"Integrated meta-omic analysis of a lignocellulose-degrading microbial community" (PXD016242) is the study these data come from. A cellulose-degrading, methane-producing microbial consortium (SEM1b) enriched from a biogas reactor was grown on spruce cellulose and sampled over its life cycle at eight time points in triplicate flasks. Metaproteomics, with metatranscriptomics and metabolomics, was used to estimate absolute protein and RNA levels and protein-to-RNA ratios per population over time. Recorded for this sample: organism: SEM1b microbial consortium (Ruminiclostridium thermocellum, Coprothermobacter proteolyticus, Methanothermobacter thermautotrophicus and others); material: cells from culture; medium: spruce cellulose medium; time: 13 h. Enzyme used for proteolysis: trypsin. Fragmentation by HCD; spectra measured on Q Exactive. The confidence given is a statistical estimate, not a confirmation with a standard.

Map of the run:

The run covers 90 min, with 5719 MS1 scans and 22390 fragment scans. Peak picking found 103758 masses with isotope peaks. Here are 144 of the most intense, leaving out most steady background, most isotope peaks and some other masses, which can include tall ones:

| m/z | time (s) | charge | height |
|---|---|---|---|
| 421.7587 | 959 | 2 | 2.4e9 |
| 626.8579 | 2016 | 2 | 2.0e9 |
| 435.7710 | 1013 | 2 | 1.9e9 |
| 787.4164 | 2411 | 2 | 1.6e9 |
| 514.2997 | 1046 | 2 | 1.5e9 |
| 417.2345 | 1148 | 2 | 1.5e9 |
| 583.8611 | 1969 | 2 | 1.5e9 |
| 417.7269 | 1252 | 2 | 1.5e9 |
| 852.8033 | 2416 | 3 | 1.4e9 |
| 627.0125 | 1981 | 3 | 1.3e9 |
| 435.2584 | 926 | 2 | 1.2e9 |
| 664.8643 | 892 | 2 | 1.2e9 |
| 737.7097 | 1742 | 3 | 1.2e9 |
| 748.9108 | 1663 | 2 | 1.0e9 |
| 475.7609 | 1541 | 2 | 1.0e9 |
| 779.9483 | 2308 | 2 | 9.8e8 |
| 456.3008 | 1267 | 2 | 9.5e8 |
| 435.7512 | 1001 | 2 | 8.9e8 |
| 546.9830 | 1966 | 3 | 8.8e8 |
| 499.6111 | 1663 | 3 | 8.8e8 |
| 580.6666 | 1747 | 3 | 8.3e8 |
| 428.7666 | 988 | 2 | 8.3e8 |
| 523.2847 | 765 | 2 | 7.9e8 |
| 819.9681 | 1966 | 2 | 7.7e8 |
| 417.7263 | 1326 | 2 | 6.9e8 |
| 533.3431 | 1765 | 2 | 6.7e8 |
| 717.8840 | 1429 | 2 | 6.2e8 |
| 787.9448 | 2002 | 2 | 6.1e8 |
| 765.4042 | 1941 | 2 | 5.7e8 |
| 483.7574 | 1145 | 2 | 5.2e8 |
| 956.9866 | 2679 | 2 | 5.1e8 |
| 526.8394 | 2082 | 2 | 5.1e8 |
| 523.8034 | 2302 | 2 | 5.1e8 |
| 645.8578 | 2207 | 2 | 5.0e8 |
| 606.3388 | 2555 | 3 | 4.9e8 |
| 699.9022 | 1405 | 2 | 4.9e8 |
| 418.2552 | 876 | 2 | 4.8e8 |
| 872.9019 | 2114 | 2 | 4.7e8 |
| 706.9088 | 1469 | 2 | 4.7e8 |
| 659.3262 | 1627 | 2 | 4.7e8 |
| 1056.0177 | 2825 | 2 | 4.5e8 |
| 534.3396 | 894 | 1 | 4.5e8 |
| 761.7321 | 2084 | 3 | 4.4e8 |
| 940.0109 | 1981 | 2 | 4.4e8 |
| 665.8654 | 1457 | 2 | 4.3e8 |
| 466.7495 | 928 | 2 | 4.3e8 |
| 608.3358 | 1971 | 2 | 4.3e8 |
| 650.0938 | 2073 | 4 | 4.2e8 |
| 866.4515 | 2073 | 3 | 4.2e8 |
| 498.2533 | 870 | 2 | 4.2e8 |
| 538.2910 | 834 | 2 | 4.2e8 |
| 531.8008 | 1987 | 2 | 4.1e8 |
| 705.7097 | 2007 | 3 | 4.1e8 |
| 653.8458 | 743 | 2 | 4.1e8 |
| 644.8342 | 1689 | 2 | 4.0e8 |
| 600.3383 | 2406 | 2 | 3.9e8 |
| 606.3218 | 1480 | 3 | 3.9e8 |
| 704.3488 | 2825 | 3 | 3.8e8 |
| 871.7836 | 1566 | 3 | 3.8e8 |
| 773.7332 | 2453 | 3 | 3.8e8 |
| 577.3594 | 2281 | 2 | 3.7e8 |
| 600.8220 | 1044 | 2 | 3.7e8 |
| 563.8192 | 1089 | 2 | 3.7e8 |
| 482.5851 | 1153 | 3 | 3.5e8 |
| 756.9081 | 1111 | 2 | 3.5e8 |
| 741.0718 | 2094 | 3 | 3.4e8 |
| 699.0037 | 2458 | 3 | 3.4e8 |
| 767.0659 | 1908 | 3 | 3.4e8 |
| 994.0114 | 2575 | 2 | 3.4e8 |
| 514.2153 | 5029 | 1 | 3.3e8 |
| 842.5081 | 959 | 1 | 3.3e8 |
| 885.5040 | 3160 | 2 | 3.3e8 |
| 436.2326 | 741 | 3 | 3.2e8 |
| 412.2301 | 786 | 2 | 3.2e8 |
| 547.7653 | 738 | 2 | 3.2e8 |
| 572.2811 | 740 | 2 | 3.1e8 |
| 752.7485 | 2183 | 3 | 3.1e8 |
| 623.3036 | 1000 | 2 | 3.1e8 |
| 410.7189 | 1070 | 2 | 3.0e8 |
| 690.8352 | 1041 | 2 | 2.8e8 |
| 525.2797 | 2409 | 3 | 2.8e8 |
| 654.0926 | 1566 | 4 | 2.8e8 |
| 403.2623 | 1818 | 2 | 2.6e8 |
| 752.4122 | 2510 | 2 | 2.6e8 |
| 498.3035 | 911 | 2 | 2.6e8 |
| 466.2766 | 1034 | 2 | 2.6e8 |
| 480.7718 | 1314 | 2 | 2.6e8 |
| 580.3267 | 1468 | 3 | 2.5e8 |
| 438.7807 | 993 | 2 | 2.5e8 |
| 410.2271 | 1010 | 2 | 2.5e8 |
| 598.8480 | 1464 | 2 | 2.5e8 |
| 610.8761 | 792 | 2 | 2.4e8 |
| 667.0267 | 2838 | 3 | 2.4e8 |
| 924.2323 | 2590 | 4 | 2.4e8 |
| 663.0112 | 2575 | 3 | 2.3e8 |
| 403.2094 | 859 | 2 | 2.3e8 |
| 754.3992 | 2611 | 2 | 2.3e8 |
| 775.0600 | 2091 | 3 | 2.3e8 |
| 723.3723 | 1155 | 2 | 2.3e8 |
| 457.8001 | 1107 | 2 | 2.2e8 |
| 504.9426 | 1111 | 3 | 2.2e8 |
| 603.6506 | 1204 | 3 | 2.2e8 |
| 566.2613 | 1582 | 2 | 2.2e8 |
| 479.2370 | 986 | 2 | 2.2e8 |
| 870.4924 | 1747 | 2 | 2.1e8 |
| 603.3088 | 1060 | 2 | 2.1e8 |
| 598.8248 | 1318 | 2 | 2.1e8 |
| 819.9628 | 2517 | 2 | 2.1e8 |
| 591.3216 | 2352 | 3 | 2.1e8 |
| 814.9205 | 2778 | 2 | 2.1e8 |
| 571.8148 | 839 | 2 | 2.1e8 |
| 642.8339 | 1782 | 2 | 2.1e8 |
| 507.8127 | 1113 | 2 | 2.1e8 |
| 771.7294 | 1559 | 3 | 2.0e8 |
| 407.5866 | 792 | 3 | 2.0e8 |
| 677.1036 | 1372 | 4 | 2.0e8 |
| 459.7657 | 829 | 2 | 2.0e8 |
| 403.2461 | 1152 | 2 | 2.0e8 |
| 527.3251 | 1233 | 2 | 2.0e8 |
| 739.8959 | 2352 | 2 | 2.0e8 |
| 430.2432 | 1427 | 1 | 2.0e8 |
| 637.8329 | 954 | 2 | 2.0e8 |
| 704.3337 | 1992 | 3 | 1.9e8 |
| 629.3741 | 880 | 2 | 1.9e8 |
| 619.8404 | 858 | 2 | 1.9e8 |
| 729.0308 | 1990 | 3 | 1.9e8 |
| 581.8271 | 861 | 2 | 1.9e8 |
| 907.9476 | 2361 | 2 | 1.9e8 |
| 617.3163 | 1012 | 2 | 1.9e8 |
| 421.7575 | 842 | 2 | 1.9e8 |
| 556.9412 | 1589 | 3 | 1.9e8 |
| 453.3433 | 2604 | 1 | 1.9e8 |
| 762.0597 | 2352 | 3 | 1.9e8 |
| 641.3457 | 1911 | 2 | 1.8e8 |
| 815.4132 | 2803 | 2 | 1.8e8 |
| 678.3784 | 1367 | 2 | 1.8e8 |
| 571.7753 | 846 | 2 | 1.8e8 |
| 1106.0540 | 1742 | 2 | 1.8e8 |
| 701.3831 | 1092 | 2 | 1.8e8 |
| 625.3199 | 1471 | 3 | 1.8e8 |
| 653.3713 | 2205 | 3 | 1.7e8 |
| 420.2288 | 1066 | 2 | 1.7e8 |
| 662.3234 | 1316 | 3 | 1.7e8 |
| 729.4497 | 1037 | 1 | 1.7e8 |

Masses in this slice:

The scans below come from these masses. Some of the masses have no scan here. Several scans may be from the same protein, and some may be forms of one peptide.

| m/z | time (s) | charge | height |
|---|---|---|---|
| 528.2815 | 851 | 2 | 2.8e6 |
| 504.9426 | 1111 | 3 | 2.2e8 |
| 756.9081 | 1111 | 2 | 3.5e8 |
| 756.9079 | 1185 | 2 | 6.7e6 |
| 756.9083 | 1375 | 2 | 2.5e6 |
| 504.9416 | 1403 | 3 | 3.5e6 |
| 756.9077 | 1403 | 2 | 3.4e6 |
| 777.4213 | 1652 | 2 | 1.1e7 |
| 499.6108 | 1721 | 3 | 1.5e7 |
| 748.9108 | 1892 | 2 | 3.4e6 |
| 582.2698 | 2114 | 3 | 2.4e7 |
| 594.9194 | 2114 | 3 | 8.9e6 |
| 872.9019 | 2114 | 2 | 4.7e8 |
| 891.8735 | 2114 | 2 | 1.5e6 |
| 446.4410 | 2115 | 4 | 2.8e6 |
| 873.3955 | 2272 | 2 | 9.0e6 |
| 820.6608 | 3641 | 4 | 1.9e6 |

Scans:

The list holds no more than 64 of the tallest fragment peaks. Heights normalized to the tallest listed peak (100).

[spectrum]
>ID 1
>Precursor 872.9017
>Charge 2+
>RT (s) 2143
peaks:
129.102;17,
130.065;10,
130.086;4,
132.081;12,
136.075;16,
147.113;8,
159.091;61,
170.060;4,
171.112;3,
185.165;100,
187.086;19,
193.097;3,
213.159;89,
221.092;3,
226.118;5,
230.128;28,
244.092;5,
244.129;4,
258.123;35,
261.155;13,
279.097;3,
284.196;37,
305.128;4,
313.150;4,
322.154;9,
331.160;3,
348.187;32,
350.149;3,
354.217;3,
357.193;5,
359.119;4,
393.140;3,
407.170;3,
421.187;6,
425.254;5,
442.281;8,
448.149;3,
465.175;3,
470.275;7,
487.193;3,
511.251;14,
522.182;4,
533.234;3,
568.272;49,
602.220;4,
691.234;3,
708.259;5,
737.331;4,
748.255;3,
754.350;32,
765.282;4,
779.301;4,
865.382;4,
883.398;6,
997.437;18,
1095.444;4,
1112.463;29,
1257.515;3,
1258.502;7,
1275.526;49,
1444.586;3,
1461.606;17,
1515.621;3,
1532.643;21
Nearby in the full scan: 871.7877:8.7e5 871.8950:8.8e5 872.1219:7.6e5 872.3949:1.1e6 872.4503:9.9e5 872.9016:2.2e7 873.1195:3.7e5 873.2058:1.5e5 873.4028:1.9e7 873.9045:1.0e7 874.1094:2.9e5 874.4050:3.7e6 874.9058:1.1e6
Annotation: 147.11 = y1+ | 261.16 = y2+ | 348.19 = y3+ | 511.25 = y4+ | 568.27 = y5+ | 754.35 = y6+ | 883.40 = y7+ | 997.44 = y8+ | 1112.46 = y9+ | 1275.53 = y10+ | 1461.61 = y11+ | 1532.64 = y12+ | 213.16 = b2+ | 284.20 = b3+ | 470.28 = b4+ | 129.10 = y1-H2O+ | 130.09 = y1-NH3+ | 244.13 = y2-NH3+ | 331.16 = y3-NH3+ | 737.33 = y6-NH3+ | 865.38 = y7-H2O+ | 1095.44 = y9-NH3+ | 1257.52 = y10-H2O+ | 1258.50 = y10-NH3+ | 1444.59 = y11-NH3+ | 1515.62 = y12-NH3+ | 185.17 = a2+ | 442.28 = a4+ | 171.11 = int. VA | 193.10 = int. GY-CO | 221.09 = int. GY | 230.13 = int. AW-CO | 244.09 = int. NE | 258.12 = int. AW | 279.10 = int. YD | 322.15 = int. WY-CO | 350.15 = int. WY | 357.19 = int. VAW | 359.12 = int. DNE | 393.14 = int. YDN | 407.17 = int. WGY | 421.19 = int. AWY | 465.18 = int. WYD | 487.19 = int. NEWG | 522.18 = int. YDNE | 136.08 = immonium Y | 159.09 = immonium W
Peptide matches:
1. LVAWYDNEWGYSNK (confident)
Source protein: Glyceraldehyde-3-phosphate dehydrogenase (Cthe_0137, A3DBP9, Acetivibrio thermocellus)

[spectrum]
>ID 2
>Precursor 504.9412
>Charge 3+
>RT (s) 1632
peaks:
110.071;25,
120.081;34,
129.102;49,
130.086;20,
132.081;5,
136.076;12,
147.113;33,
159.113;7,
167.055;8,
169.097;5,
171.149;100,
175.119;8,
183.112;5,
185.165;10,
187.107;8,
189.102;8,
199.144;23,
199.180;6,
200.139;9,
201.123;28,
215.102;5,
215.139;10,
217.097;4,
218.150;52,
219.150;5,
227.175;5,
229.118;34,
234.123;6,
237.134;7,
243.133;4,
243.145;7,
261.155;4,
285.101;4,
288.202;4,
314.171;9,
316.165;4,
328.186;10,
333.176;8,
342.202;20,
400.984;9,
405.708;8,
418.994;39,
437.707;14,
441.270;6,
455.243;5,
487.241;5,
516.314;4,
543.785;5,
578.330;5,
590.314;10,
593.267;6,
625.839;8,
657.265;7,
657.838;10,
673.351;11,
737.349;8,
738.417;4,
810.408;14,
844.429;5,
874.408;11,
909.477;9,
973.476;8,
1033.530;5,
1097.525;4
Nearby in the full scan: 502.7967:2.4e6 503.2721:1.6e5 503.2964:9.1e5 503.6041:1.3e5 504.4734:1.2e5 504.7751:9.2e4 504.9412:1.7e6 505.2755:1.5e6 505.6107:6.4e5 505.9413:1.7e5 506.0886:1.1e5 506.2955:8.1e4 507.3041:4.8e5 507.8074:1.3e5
Annotation: 147.11 = y1+ | 218.15 = y2+ | 333.18 = y3+ | 590.31 = y6+ | 737.35 = y7+ | 874.41 = y8+ | 437.71 = y8++ | 973.48 = y9+ | 487.24 = y9++ | 543.79 = y10++ | 657.84 = y12++ | 199.14 = b2+ | 314.17 = b3+ | 129.10 = y1-H2O+ | 130.09 = y1-NH3+ | 200.14 = y2-H2O+ | 201.12 = y2-NH3+ | 673.35 = y7-CH4SO+ | 810.41 = y8-CH4SO+ | 405.71 = y8-CH4SO++ | 909.48 = y9-CH4SO+ | 455.24 = y9-CH4SO++ | 625.84 = y12-CH4SO++ | 171.15 = a2+ | 159.11 = int. SV-CO | 169.10 = int. SV-H2O | 187.11 = int. SV | 199.18 = int. LI-CO | 215.10 = int. VD | 227.18 = int. LI | 229.12 = int. DL | 237.13 = int. VH | 285.10 = int. HM[+15.9949] | 328.19 = int. VDL | 342.20 = int. DLI | 441.27 = int. VDLI | 110.07 = immonium H
Peptide matches:
1. VVDLIVHM[+15.9949]ASVDAK (confident)
Source protein: Glyceraldehyde-3-phosphate dehydrogenase (Cthe_0137, A3DBP9, Acetivibrio thermocellus)

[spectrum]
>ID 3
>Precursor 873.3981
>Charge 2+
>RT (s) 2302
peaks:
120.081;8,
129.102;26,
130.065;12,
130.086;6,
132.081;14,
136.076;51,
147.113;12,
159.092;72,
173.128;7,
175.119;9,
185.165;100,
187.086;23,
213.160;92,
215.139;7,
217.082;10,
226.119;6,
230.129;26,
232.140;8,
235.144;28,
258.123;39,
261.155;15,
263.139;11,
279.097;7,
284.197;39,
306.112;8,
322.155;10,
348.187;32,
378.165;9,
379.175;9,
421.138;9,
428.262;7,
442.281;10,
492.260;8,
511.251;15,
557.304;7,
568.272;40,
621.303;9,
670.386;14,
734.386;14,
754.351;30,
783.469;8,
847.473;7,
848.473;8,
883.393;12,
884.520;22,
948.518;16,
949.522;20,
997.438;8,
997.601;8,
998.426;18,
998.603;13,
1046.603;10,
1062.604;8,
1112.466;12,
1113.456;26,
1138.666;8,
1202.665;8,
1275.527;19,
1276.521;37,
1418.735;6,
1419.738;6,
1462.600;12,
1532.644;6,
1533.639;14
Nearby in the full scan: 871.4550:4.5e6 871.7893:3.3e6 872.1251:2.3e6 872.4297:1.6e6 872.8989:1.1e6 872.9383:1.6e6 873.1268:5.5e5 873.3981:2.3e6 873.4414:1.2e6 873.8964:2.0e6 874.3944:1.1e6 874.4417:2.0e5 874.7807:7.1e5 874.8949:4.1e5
Against scan 1, the neutral mass is about 0.99 Da heavier. Recurring here: that scan's b3+, y1+, y2+, y3+, y4+, y5+, y6+ and y7+. Moved by the same mass: scan 1's y8+ to 998.43, y9+ to 1113.46, y10+ to 1276.52, y11+ to 1462.60, y12+ to 1533.64.
Annotation: 147.11 = y1+ | 261.16 = y2+ | 348.19 = y3+ | 511.25 = y4+ | 568.27 = y5+ | 754.35 = y6+ | 883.39 = y7+ | 998.43 = y8+ | 1113.46 = y9+ | 1276.52 = y10+ | 1462.60 = y11+ | 1533.64 = y12+ | 213.16 = b2+ | 284.20 = b3+ | 129.10 = y1-H2O+ | 130.09 = y1-NH3+ | 185.17 = a2+ | 230.13 = int. AW-CO | 258.12 = int. AW | 279.10 = int. YD | 136.08 = immonium Y | 159.09 = immonium W
Peptide matches:
1. LVAWYDN[+0.9840]EWGYSNK (probable)
2. LVAWYDNEWGYSNK with an M+1 precursor (unlikely)
A deamidated peptide is hard to tell from a heavier isotope of the unmodified one.
Source protein: Glyceraldehyde-3-phosphate dehydrogenase (Cthe_0137, A3DBP9, Acetivibrio thermocellus)

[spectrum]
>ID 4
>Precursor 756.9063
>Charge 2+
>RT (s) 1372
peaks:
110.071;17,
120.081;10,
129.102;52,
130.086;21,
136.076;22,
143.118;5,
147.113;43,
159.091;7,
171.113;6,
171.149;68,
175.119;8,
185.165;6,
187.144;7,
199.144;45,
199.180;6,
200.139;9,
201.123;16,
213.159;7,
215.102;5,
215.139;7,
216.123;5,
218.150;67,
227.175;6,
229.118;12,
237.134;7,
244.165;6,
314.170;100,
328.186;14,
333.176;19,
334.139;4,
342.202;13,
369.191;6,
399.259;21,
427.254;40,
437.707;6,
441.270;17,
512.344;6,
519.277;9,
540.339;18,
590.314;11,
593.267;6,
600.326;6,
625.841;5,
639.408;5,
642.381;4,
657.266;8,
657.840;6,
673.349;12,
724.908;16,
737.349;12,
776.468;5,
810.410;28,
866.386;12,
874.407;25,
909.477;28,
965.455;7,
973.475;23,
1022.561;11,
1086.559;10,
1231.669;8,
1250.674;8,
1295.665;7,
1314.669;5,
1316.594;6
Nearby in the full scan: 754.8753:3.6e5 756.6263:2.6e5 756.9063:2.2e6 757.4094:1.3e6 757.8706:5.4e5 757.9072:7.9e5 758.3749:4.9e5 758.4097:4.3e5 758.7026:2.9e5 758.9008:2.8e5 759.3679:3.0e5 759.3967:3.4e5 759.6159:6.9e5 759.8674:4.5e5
Same neutral mass as scan 2, in a different charge state, but 4 min earlier. The peaks in common include that scan's y2+, y3+, y6+, y7+, y8+, y8++, y9+ and y12++.
Annotation: 147.11 = y1+ | 218.15 = y2+ | 333.18 = y3+ | 519.28 = y5+ | 590.31 = y6+ | 737.35 = y7+ | 874.41 = y8+ | 437.71 = y8++ | 973.48 = y9+ | 1086.56 = y10+ | 600.33 = y11++ | 1314.67 = y12+ | 657.84 = y12++ | 199.14 = b2+ | 314.17 = b3+ | 427.25 = b4+ | 540.34 = b5+ | 639.41 = b6+ | 776.47 = b7+ | 1295.67 = b12+ | 129.10 = y1-H2O+ | 130.09 = y1-NH3+ | 200.14 = y2-H2O+ | 201.12 = y2-NH3+ | 673.35 = y7-CH4SO+ | 810.41 = y8-CH4SO+ | 909.48 = y9-CH4SO+ | 1022.56 = y10-CH4SO+ | 1250.67 = y12-CH4SO+ | 625.84 = y12-CH4SO++ | 1231.67 = b12-CH4SO+ | 171.15 = a2+ | 399.26 = a4+ | 512.34 = a5+ | 724.91 = precursor-CH4SO++ | 185.17 = int. IV-CO | 199.18 = int. LI-CO | 213.16 = int. IV | 215.10 = int. VD | 227.18 = int. LI | 229.12 = int. DL | 237.13 = int. VH | 328.19 = int. VDL | 342.20 = int. DLI | 441.27 = int. VDLI | 110.07 = immonium H
Peptide matches:
1. VVDLIVHM[+15.9949]ASVDAK (confident)
Source protein: Glyceraldehyde-3-phosphate dehydrogenase (Cthe_0137, A3DBP9, Acetivibrio thermocellus)

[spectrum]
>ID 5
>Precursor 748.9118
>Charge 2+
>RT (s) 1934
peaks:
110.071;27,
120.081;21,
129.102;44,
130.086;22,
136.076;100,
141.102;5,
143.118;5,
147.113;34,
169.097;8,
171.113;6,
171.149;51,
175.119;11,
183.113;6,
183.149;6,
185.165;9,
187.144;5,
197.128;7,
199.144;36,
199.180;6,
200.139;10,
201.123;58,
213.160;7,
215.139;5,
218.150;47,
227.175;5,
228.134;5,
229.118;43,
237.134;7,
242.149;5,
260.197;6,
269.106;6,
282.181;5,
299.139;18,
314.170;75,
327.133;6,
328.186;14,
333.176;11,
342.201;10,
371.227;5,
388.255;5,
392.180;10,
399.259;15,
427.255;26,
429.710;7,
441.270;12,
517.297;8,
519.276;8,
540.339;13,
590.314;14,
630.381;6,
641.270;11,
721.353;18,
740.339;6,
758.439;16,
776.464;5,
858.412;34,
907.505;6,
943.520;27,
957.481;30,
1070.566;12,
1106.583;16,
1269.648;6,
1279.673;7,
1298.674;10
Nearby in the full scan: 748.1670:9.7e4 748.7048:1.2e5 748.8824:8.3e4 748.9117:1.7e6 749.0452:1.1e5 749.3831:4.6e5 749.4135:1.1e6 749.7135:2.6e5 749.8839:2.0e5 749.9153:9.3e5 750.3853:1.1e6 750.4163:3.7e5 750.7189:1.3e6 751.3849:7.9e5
Against scan 4, this peptide measures about 15.99 Da lighter. Recurring here: scan 4's b4+, b5+, b7+, y1+, y2+, y3+, y5+ and y6+. Moved by the same mass, divided by the ion's charge: that scan's b12+ to 1279.67, y7+ to 721.35, y8+ to 858.41, y8++ to 429.71, y9+ to 957.48.
Annotation: 147.11 = y1+ | 218.15 = y2+ | 333.18 = y3+ | 519.28 = y5+ | 590.31 = y6+ | 721.35 = y7+ | 858.41 = y8+ | 429.71 = y8++ | 957.48 = y9+ | 1070.57 = y10+ | 1298.67 = y12+ | 199.14 = b2+ | 314.17 = b3+ | 427.26 = b4+ | 540.34 = b5+ | 776.46 = b7+ | 907.51 = b8+ | 1279.67 = b12+ | 129.10 = y1-H2O+ | 130.09 = y1-NH3+ | 200.14 = y2-H2O+ | 201.12 = y2-NH3+ | 171.15 = a2+ | 399.26 = a4+ | 185.17 = int. IV-CO | 199.18 = int. LI-CO | 213.16 = int. IV | 227.18 = int. LI | 229.12 = int. DL | 237.13 = int. VH | 269.11 = int. HM | 328.19 = int. VDL | 342.20 = int. DLI | 441.27 = int. VDLI | 110.07 = immonium H
Peptide matches:
1. VVDLIVHMASVDAK (confident)
Source protein: Glyceraldehyde-3-phosphate dehydrogenase (Cthe_0137, A3DBP9, Acetivibrio thermocellus)

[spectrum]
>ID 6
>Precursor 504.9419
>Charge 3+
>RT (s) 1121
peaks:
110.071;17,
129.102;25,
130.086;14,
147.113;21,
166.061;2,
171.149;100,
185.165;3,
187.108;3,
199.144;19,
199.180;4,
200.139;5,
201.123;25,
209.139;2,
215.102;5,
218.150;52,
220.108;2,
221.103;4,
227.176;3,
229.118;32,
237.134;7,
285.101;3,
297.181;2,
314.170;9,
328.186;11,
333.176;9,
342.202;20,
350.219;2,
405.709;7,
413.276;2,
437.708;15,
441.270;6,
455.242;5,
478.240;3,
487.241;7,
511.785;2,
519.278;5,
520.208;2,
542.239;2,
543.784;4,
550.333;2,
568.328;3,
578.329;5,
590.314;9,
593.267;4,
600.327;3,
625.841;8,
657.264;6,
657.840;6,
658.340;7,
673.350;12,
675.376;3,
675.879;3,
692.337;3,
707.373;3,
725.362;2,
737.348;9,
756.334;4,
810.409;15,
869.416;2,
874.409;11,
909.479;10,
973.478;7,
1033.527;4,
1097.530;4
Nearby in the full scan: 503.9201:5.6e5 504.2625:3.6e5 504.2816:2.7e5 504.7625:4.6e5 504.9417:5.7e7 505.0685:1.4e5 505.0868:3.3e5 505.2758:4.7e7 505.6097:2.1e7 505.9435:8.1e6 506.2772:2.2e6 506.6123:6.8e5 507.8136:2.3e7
The same precursor as scan 2, but 9 min earlier. The peaks in common include scan 2's y6+, y7+, y8+, y8++, y9+, y9++, y10++ and y12++.
Annotation: 147.11 = y1+ | 218.15 = y2+ | 333.18 = y3+ | 519.28 = y5+ | 590.31 = y6+ | 737.35 = y7+ | 874.41 = y8+ | 437.71 = y8++ | 973.48 = y9+ | 487.24 = y9++ | 543.78 = y10++ | 600.33 = y11++ | 657.84 = y12++ | 707.37 = y13++ | 199.14 = b2+ | 314.17 = b3+ | 129.10 = y1-H2O+ | 130.09 = y1-NH3+ | 200.14 = y2-H2O+ | 201.12 = y2-NH3+ | 673.35 = y7-CH4SO+ | 810.41 = y8-CH4SO+ | 405.71 = y8-CH4SO++ | 909.48 = y9-CH4SO+ | 455.24 = y9-CH4SO++ | 478.24 = y9-H2O++ | 511.79 = y10-CH4SO++ | 568.33 = y11-CH4SO++ | 625.84 = y12-CH4SO++ | 675.38 = y13-CH4SO++ | 171.15 = a2+ | 187.11 = int. SV | 199.18 = int. LI-CO | 209.14 = int. VH-CO | 215.10 = int. VD | 227.18 = int. LI | 229.12 = int. DL | 237.13 = int. VH | 285.10 = int. HM[+15.9949] | 328.19 = int. VDL | 342.20 = int. DLI | 350.22 = int. IVH | 441.27 = int. VDLI | 110.07 = immonium H | 658.34 = y12++ M+1 | 675.88 = y13-CH4SO++ M+1
Peptide matches:
1. VVDLIVHM[+15.9949]ASVDAK (confident)
Source protein: Glyceraldehyde-3-phosphate dehydrogenase (Cthe_0137, A3DBP9, Acetivibrio thermocellus)

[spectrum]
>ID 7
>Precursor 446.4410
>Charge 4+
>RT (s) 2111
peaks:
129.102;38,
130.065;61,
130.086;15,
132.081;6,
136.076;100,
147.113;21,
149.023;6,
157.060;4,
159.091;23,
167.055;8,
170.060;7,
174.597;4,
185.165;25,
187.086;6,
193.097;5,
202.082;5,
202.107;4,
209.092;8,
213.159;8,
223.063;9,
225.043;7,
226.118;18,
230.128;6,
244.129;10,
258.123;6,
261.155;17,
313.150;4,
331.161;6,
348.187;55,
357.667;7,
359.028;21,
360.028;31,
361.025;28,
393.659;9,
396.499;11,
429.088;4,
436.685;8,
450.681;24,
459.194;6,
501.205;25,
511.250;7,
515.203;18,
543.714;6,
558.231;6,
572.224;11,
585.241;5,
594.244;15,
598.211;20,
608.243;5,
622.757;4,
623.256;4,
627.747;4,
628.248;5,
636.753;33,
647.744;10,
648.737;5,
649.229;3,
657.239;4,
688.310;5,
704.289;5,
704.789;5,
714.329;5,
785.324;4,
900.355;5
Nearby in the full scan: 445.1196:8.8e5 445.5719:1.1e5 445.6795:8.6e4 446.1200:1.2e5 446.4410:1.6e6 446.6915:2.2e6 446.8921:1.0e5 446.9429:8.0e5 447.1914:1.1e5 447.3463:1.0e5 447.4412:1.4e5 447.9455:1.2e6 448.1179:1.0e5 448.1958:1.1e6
Against scan 1, the neutral mass is about 37.95 Da heavier. The peaks in common include scan 1's b2+, y1+, y2+, y3+ and y4+.
Annotation: 147.11 = y1+ | 261.16 = y2+ | 348.19 = y3+ | 174.60 = y3++ | 511.25 = y4+ | 657.24 = y10++ | 213.16 = b2+ | 900.36 = b7+ | 129.10 = y1-H2O+ | 130.09 = y1-NH3+ | 244.13 = y2-NH3+ | 331.16 = y3-NH3+ | 185.17 = a2+ | 136.08 = immonium Y | 159.09 = immonium W
Peptide matches:
1. LVAWYDNEWGYSNK and a calcium ion in place of two protons (+37.947 Da), position not fixed by the fragments (probable)
Source protein: Glyceraldehyde-3-phosphate dehydrogenase (Cthe_0137, A3DBP9, Acetivibrio thermocellus)

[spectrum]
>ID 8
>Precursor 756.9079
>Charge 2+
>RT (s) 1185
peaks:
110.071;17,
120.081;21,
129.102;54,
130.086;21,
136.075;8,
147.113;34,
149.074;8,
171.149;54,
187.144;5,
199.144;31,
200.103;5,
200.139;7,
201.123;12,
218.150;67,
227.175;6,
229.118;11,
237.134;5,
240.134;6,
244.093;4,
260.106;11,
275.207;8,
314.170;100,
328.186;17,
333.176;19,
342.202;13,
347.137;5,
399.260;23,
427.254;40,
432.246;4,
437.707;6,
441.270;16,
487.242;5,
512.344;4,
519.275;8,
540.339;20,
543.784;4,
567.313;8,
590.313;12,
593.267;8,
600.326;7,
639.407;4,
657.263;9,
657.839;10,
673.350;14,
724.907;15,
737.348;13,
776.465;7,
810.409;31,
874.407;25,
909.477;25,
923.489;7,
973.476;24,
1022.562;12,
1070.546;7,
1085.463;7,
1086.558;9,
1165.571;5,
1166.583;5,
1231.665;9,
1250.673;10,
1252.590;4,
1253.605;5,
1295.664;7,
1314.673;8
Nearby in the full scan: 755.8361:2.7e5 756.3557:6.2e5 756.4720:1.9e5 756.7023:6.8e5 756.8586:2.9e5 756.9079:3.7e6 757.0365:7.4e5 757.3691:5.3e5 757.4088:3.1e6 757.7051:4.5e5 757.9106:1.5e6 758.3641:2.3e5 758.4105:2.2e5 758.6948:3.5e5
Same neutral mass as scan 2, at another charge, but 7 min earlier. Recurring here: that scan's y6+, y7+, y8+, y8++, y9+, y9++, y10++ and y12++.
Annotation: 147.11 = y1+ | 218.15 = y2+ | 333.18 = y3+ | 432.25 = y4+ | 519.28 = y5+ | 590.31 = y6+ | 737.35 = y7+ | 874.41 = y8+ | 437.71 = y8++ | 973.48 = y9+ | 487.24 = y9++ | 1086.56 = y10+ | 543.78 = y10++ | 600.33 = y11++ | 1314.67 = y12+ | 657.84 = y12++ | 199.14 = b2+ | 314.17 = b3+ | 427.25 = b4+ | 540.34 = b5+ | 639.41 = b6+ | 776.47 = b7+ | 1295.66 = b12+ | 129.10 = y1-H2O+ | 130.09 = y1-NH3+ | 200.14 = y2-H2O+ | 201.12 = y2-NH3+ | 673.35 = y7-CH4SO+ | 810.41 = y8-CH4SO+ | 909.48 = y9-CH4SO+ | 1022.56 = y10-CH4SO+ | 1250.67 = y12-CH4SO+ | 1231.67 = b12-CH4SO+ | 171.15 = a2+ | 399.26 = a4+ | 512.34 = a5+ | 724.91 = precursor-CH4SO++ | 227.18 = int. LI | 229.12 = int. DL | 237.13 = int. VH | 328.19 = int. VDL | 342.20 = int. DLI | 441.27 = int. VDLI | 110.07 = immonium H
Peptide matches:
1. VVDLIVHM[+15.9949]ASVDAK (confident)
Source protein: Glyceraldehyde-3-phosphate dehydrogenase (Cthe_0137, A3DBP9, Acetivibrio thermocellus)

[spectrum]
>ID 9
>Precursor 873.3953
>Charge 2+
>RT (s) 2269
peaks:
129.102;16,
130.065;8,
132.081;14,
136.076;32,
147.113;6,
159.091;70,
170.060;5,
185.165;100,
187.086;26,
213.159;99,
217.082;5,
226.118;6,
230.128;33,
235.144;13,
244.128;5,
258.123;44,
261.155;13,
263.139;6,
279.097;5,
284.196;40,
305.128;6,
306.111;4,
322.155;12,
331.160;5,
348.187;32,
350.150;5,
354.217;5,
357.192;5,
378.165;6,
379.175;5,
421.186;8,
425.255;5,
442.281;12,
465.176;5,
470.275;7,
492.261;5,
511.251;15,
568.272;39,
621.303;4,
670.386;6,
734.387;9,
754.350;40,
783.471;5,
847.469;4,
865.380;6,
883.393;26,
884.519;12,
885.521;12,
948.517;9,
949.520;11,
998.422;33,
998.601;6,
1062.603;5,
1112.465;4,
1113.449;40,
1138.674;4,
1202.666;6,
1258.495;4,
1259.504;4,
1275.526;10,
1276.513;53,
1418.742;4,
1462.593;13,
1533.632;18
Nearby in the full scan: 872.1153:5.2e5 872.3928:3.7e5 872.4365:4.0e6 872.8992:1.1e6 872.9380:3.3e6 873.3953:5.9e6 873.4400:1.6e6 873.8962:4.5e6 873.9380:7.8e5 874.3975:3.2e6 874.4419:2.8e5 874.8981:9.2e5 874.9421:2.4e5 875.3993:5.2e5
The same precursor as scan 3. The peaks in common include that scan's y5+, y6+, y7+, y8+, y9+, y10+, y11+ and y12+.
Annotation: 147.11 = y1+ | 261.16 = y2+ | 348.19 = y3+ | 511.25 = y4+ | 568.27 = y5+ | 754.35 = y6+ | 883.39 = y7+ | 998.42 = y8+ | 1113.45 = y9+ | 1276.51 = y10+ | 1462.59 = y11+ | 1533.63 = y12+ | 213.16 = b2+ | 284.20 = b3+ | 470.28 = b4+ | 129.10 = y1-H2O+ | 244.13 = y2-NH3+ | 331.16 = y3-NH3+ | 865.38 = y7-H2O+ | 1258.50 = y10-H2O+ | 185.17 = a2+ | 442.28 = a4+ | 230.13 = int. AW-CO | 258.12 = int. AW | 279.10 = int. YD | 322.16 = int. WY-CO | 350.15 = int. WY | 357.19 = int. VAW | 421.19 = int. AWY | 465.18 = int. WYD | 136.08 = immonium Y | 159.09 = immonium W | 1259.50 = y10-H2O+ M+1
Peptide matches:
1. LVAWYDN[+0.9840]EWGYSNK (confident)
Source protein: Glyceraldehyde-3-phosphate dehydrogenase (Cthe_0137, A3DBP9, Acetivibrio thermocellus)

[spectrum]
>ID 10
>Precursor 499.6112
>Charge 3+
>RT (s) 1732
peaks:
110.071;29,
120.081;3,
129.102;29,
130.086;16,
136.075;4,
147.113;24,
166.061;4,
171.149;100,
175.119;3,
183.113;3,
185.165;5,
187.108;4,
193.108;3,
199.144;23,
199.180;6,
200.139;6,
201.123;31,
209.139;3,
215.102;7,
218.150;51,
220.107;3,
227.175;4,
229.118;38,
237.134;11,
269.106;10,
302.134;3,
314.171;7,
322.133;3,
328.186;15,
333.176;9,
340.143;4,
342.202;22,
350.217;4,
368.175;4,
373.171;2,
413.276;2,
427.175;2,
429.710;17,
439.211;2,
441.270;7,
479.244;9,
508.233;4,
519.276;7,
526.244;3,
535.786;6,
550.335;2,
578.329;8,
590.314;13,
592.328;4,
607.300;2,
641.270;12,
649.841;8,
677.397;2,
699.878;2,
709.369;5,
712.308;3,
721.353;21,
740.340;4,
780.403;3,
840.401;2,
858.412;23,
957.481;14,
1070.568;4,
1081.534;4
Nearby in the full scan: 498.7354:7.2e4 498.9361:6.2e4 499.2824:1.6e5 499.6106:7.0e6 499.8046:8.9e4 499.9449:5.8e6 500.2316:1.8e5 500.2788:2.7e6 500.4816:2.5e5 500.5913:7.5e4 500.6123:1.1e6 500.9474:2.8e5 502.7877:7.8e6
Same neutral mass as scan 5, in a different charge state, but 3 min earlier. Recurring here: scan 5's y3+, y5+, y6+, y7+, y8+, y8++, y9+ and y10+.
Annotation: 147.11 = y1+ | 218.15 = y2+ | 333.18 = y3+ | 519.28 = y5+ | 590.31 = y6+ | 721.35 = y7+ | 858.41 = y8+ | 429.71 = y8++ | 957.48 = y9+ | 479.24 = y9++ | 1070.57 = y10+ | 535.79 = y10++ | 592.33 = y11++ | 649.84 = y12++ | 199.14 = b2+ | 314.17 = b3+ | 129.10 = y1-H2O+ | 130.09 = y1-NH3+ | 200.14 = y2-H2O+ | 201.12 = y2-NH3+ | 840.40 = y8-H2O+ | 171.15 = a2+ | 187.11 = int. SV | 199.18 = int. LI-CO | 209.14 = int. VH-CO | 215.10 = int. VD | 227.18 = int. LI | 229.12 = int. DL | 237.13 = int. VH | 269.11 = int. HM | 302.13 = int. SVD | 328.19 = int. VDL | 340.14 = int. HMA | 342.20 = int. DLI | 350.22 = int. IVH | 368.18 = int. VHM | 373.17 = int. ASVD | 427.18 = int. HMAS | 439.21 = int. VHMA | 441.27 = int. VDLI | 110.07 = immonium H
Peptide matches:
1. VVDLIVHMASVDAK (confident)
Source protein: Glyceraldehyde-3-phosphate dehydrogenase (Cthe_0137, A3DBP9, Acetivibrio thermocellus)

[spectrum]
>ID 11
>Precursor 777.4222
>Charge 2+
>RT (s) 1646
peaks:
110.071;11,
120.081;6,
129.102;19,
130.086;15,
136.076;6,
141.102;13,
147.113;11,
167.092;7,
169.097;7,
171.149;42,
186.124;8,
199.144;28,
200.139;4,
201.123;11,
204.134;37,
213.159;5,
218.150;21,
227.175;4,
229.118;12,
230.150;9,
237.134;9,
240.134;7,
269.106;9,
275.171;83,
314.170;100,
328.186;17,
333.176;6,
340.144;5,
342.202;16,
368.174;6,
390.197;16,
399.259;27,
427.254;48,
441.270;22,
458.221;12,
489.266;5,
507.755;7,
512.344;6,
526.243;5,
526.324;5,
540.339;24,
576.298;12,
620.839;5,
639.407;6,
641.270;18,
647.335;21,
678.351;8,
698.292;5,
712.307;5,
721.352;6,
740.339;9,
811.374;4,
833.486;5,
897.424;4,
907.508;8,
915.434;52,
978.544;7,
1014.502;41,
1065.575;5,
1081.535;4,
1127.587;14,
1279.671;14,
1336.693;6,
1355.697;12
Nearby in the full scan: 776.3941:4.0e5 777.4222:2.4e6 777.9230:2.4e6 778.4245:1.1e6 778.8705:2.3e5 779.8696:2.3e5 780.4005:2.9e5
Annotation: nothing assigned
Peptide matches: not identified

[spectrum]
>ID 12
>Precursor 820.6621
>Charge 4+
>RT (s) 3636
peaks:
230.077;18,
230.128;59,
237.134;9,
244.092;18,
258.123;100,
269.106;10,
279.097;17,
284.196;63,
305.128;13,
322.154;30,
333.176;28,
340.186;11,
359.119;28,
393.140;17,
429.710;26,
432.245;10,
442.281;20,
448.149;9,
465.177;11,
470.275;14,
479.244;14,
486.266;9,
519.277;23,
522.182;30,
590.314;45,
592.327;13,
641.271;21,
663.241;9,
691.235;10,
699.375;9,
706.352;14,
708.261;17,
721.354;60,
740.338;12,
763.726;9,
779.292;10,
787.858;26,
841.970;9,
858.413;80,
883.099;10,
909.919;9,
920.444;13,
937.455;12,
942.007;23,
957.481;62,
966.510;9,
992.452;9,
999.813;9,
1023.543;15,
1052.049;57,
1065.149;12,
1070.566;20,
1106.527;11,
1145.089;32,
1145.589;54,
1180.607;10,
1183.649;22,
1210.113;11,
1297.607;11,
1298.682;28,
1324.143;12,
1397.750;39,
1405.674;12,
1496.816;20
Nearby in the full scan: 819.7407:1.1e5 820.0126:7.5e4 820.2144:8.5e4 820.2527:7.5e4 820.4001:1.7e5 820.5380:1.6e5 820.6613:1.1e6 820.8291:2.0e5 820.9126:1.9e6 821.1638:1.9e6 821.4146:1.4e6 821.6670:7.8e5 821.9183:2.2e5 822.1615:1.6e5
Against scan 10, this peptide measures about 1782.81 Da heavier. Shared peaks include scan 10's y6+, y7+, y8+, y8++, y9+, y9++, y10+ and y11++.
Annotation: 333.18 = y3+ | 432.25 = y4+ | 519.28 = y5+ | 590.31 = y6+ | 721.35 = y7+ | 858.41 = y8+ | 429.71 = y8++ | 957.48 = y9+ | 479.24 = y9++ | 1070.57 = y10+ | 1183.65 = y11+ | 592.33 = y11++ | 1298.68 = y12+ | 1397.75 = y13+ | 699.38 = y13++ | 1496.82 = y14+ | 942.01 = y17++ | 1023.54 = y18++ | 1052.05 = y19++ | 1145.09 = y20++ | 763.73 = y20+++ | 1324.14 = y23++ | 883.10 = y23+++ | 1405.67 = y24++ | 937.46 = y24+++ | 284.20 = b3+ | 470.28 = b4+ | 442.28 = a4+ | 230.08 = int. DN | 230.13 = int. AW-CO | 237.13 = int. VH | 244.09 = int. NE | 258.12 = int. AW | 269.11 = int. HM | 279.10 = int. YD | 359.12 = int. DNE | 393.14 = int. YDN | 465.18 = int. WYD | 486.27 = int. SNK[+57.0215]V | 522.18 = int. YDNE | 1145.59 = y20++ M+1
Peptide matches:
1. LVAWYDNEWGYSNK[+57.0215]VVDLIVHMASVDAK (likely)
Source protein: Glyceraldehyde-3-phosphate dehydrogenase (Cthe_0137, A3DBP9, Acetivibrio thermocellus), if the peptide is right

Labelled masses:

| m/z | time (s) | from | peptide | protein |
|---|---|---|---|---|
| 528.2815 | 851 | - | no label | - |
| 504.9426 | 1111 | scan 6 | VVDLIVHM[+15.9949]ASVDAK | Glyceraldehyde-3-phosphate dehydrogenase (A3DBP9) |
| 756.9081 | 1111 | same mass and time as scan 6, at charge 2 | VVDLIVHM[+15.9949]ASVDAK | Glyceraldehyde-3-phosphate dehydrogenase (A3DBP9) |
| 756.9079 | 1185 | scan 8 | VVDLIVHM[+15.9949]ASVDAK | Glyceraldehyde-3-phosphate dehydrogenase (A3DBP9) |
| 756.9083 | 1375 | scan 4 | VVDLIVHM[+15.9949]ASVDAK | Glyceraldehyde-3-phosphate dehydrogenase (A3DBP9) |
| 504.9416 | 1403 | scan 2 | VVDLIVHM[+15.9949]ASVDAK | Glyceraldehyde-3-phosphate dehydrogenase (A3DBP9) |
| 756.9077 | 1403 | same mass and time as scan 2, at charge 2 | VVDLIVHM[+15.9949]ASVDAK | Glyceraldehyde-3-phosphate dehydrogenase (A3DBP9) |
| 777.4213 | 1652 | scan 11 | no label | - |
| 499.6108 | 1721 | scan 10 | VVDLIVHMASVDAK | Glyceraldehyde-3-phosphate dehydrogenase (A3DBP9) |
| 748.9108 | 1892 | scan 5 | VVDLIVHMASVDAK | Glyceraldehyde-3-phosphate dehydrogenase (A3DBP9) |
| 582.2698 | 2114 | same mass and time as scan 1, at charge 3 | LVAWYDNEWGYSNK | Glyceraldehyde-3-phosphate dehydrogenase (A3DBP9) |
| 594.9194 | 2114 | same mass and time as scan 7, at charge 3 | LVAWYDNEWGYSNK with a calcium ion in place of two protons (+37.947 Da) (unlocalised) | Glyceraldehyde-3-phosphate dehydrogenase (A3DBP9) |
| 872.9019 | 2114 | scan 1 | LVAWYDNEWGYSNK | Glyceraldehyde-3-phosphate dehydrogenase (A3DBP9) |
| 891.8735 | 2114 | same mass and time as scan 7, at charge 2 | LVAWYDNEWGYSNK with a calcium ion in place of two protons (+37.947 Da); the site is not settled | Glyceraldehyde-3-phosphate dehydrogenase (A3DBP9) |
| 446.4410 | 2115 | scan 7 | LVAWYDNEWGYSNK, carrying a calcium ion in place of two protons (+37.947 Da) at an undetermined site | Glyceraldehyde-3-phosphate dehydrogenase (A3DBP9) |
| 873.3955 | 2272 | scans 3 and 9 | LVAWYDN[+0.9840]EWGYSNK | Glyceraldehyde-3-phosphate dehydrogenase (A3DBP9) |
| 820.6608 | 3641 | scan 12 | LVAWYDNEWGYSNK[+57.0215]VVDLIVHMASVDAK (uncertain) | Glyceraldehyde-3-phosphate dehydrogenase (A3DBP9), if the peptide is right |

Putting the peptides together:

- Scans 1, 2, 3, 4, 5, 6, 7, 8, 9 and 10: 2 peptides of Glyceraldehyde-3-phosphate dehydrogenase (Cthe_0137, A3DBP9, Acetivibrio thermocellus). These scans cover residues 309-336 of its 336 residues. Scan 12 may belong here too.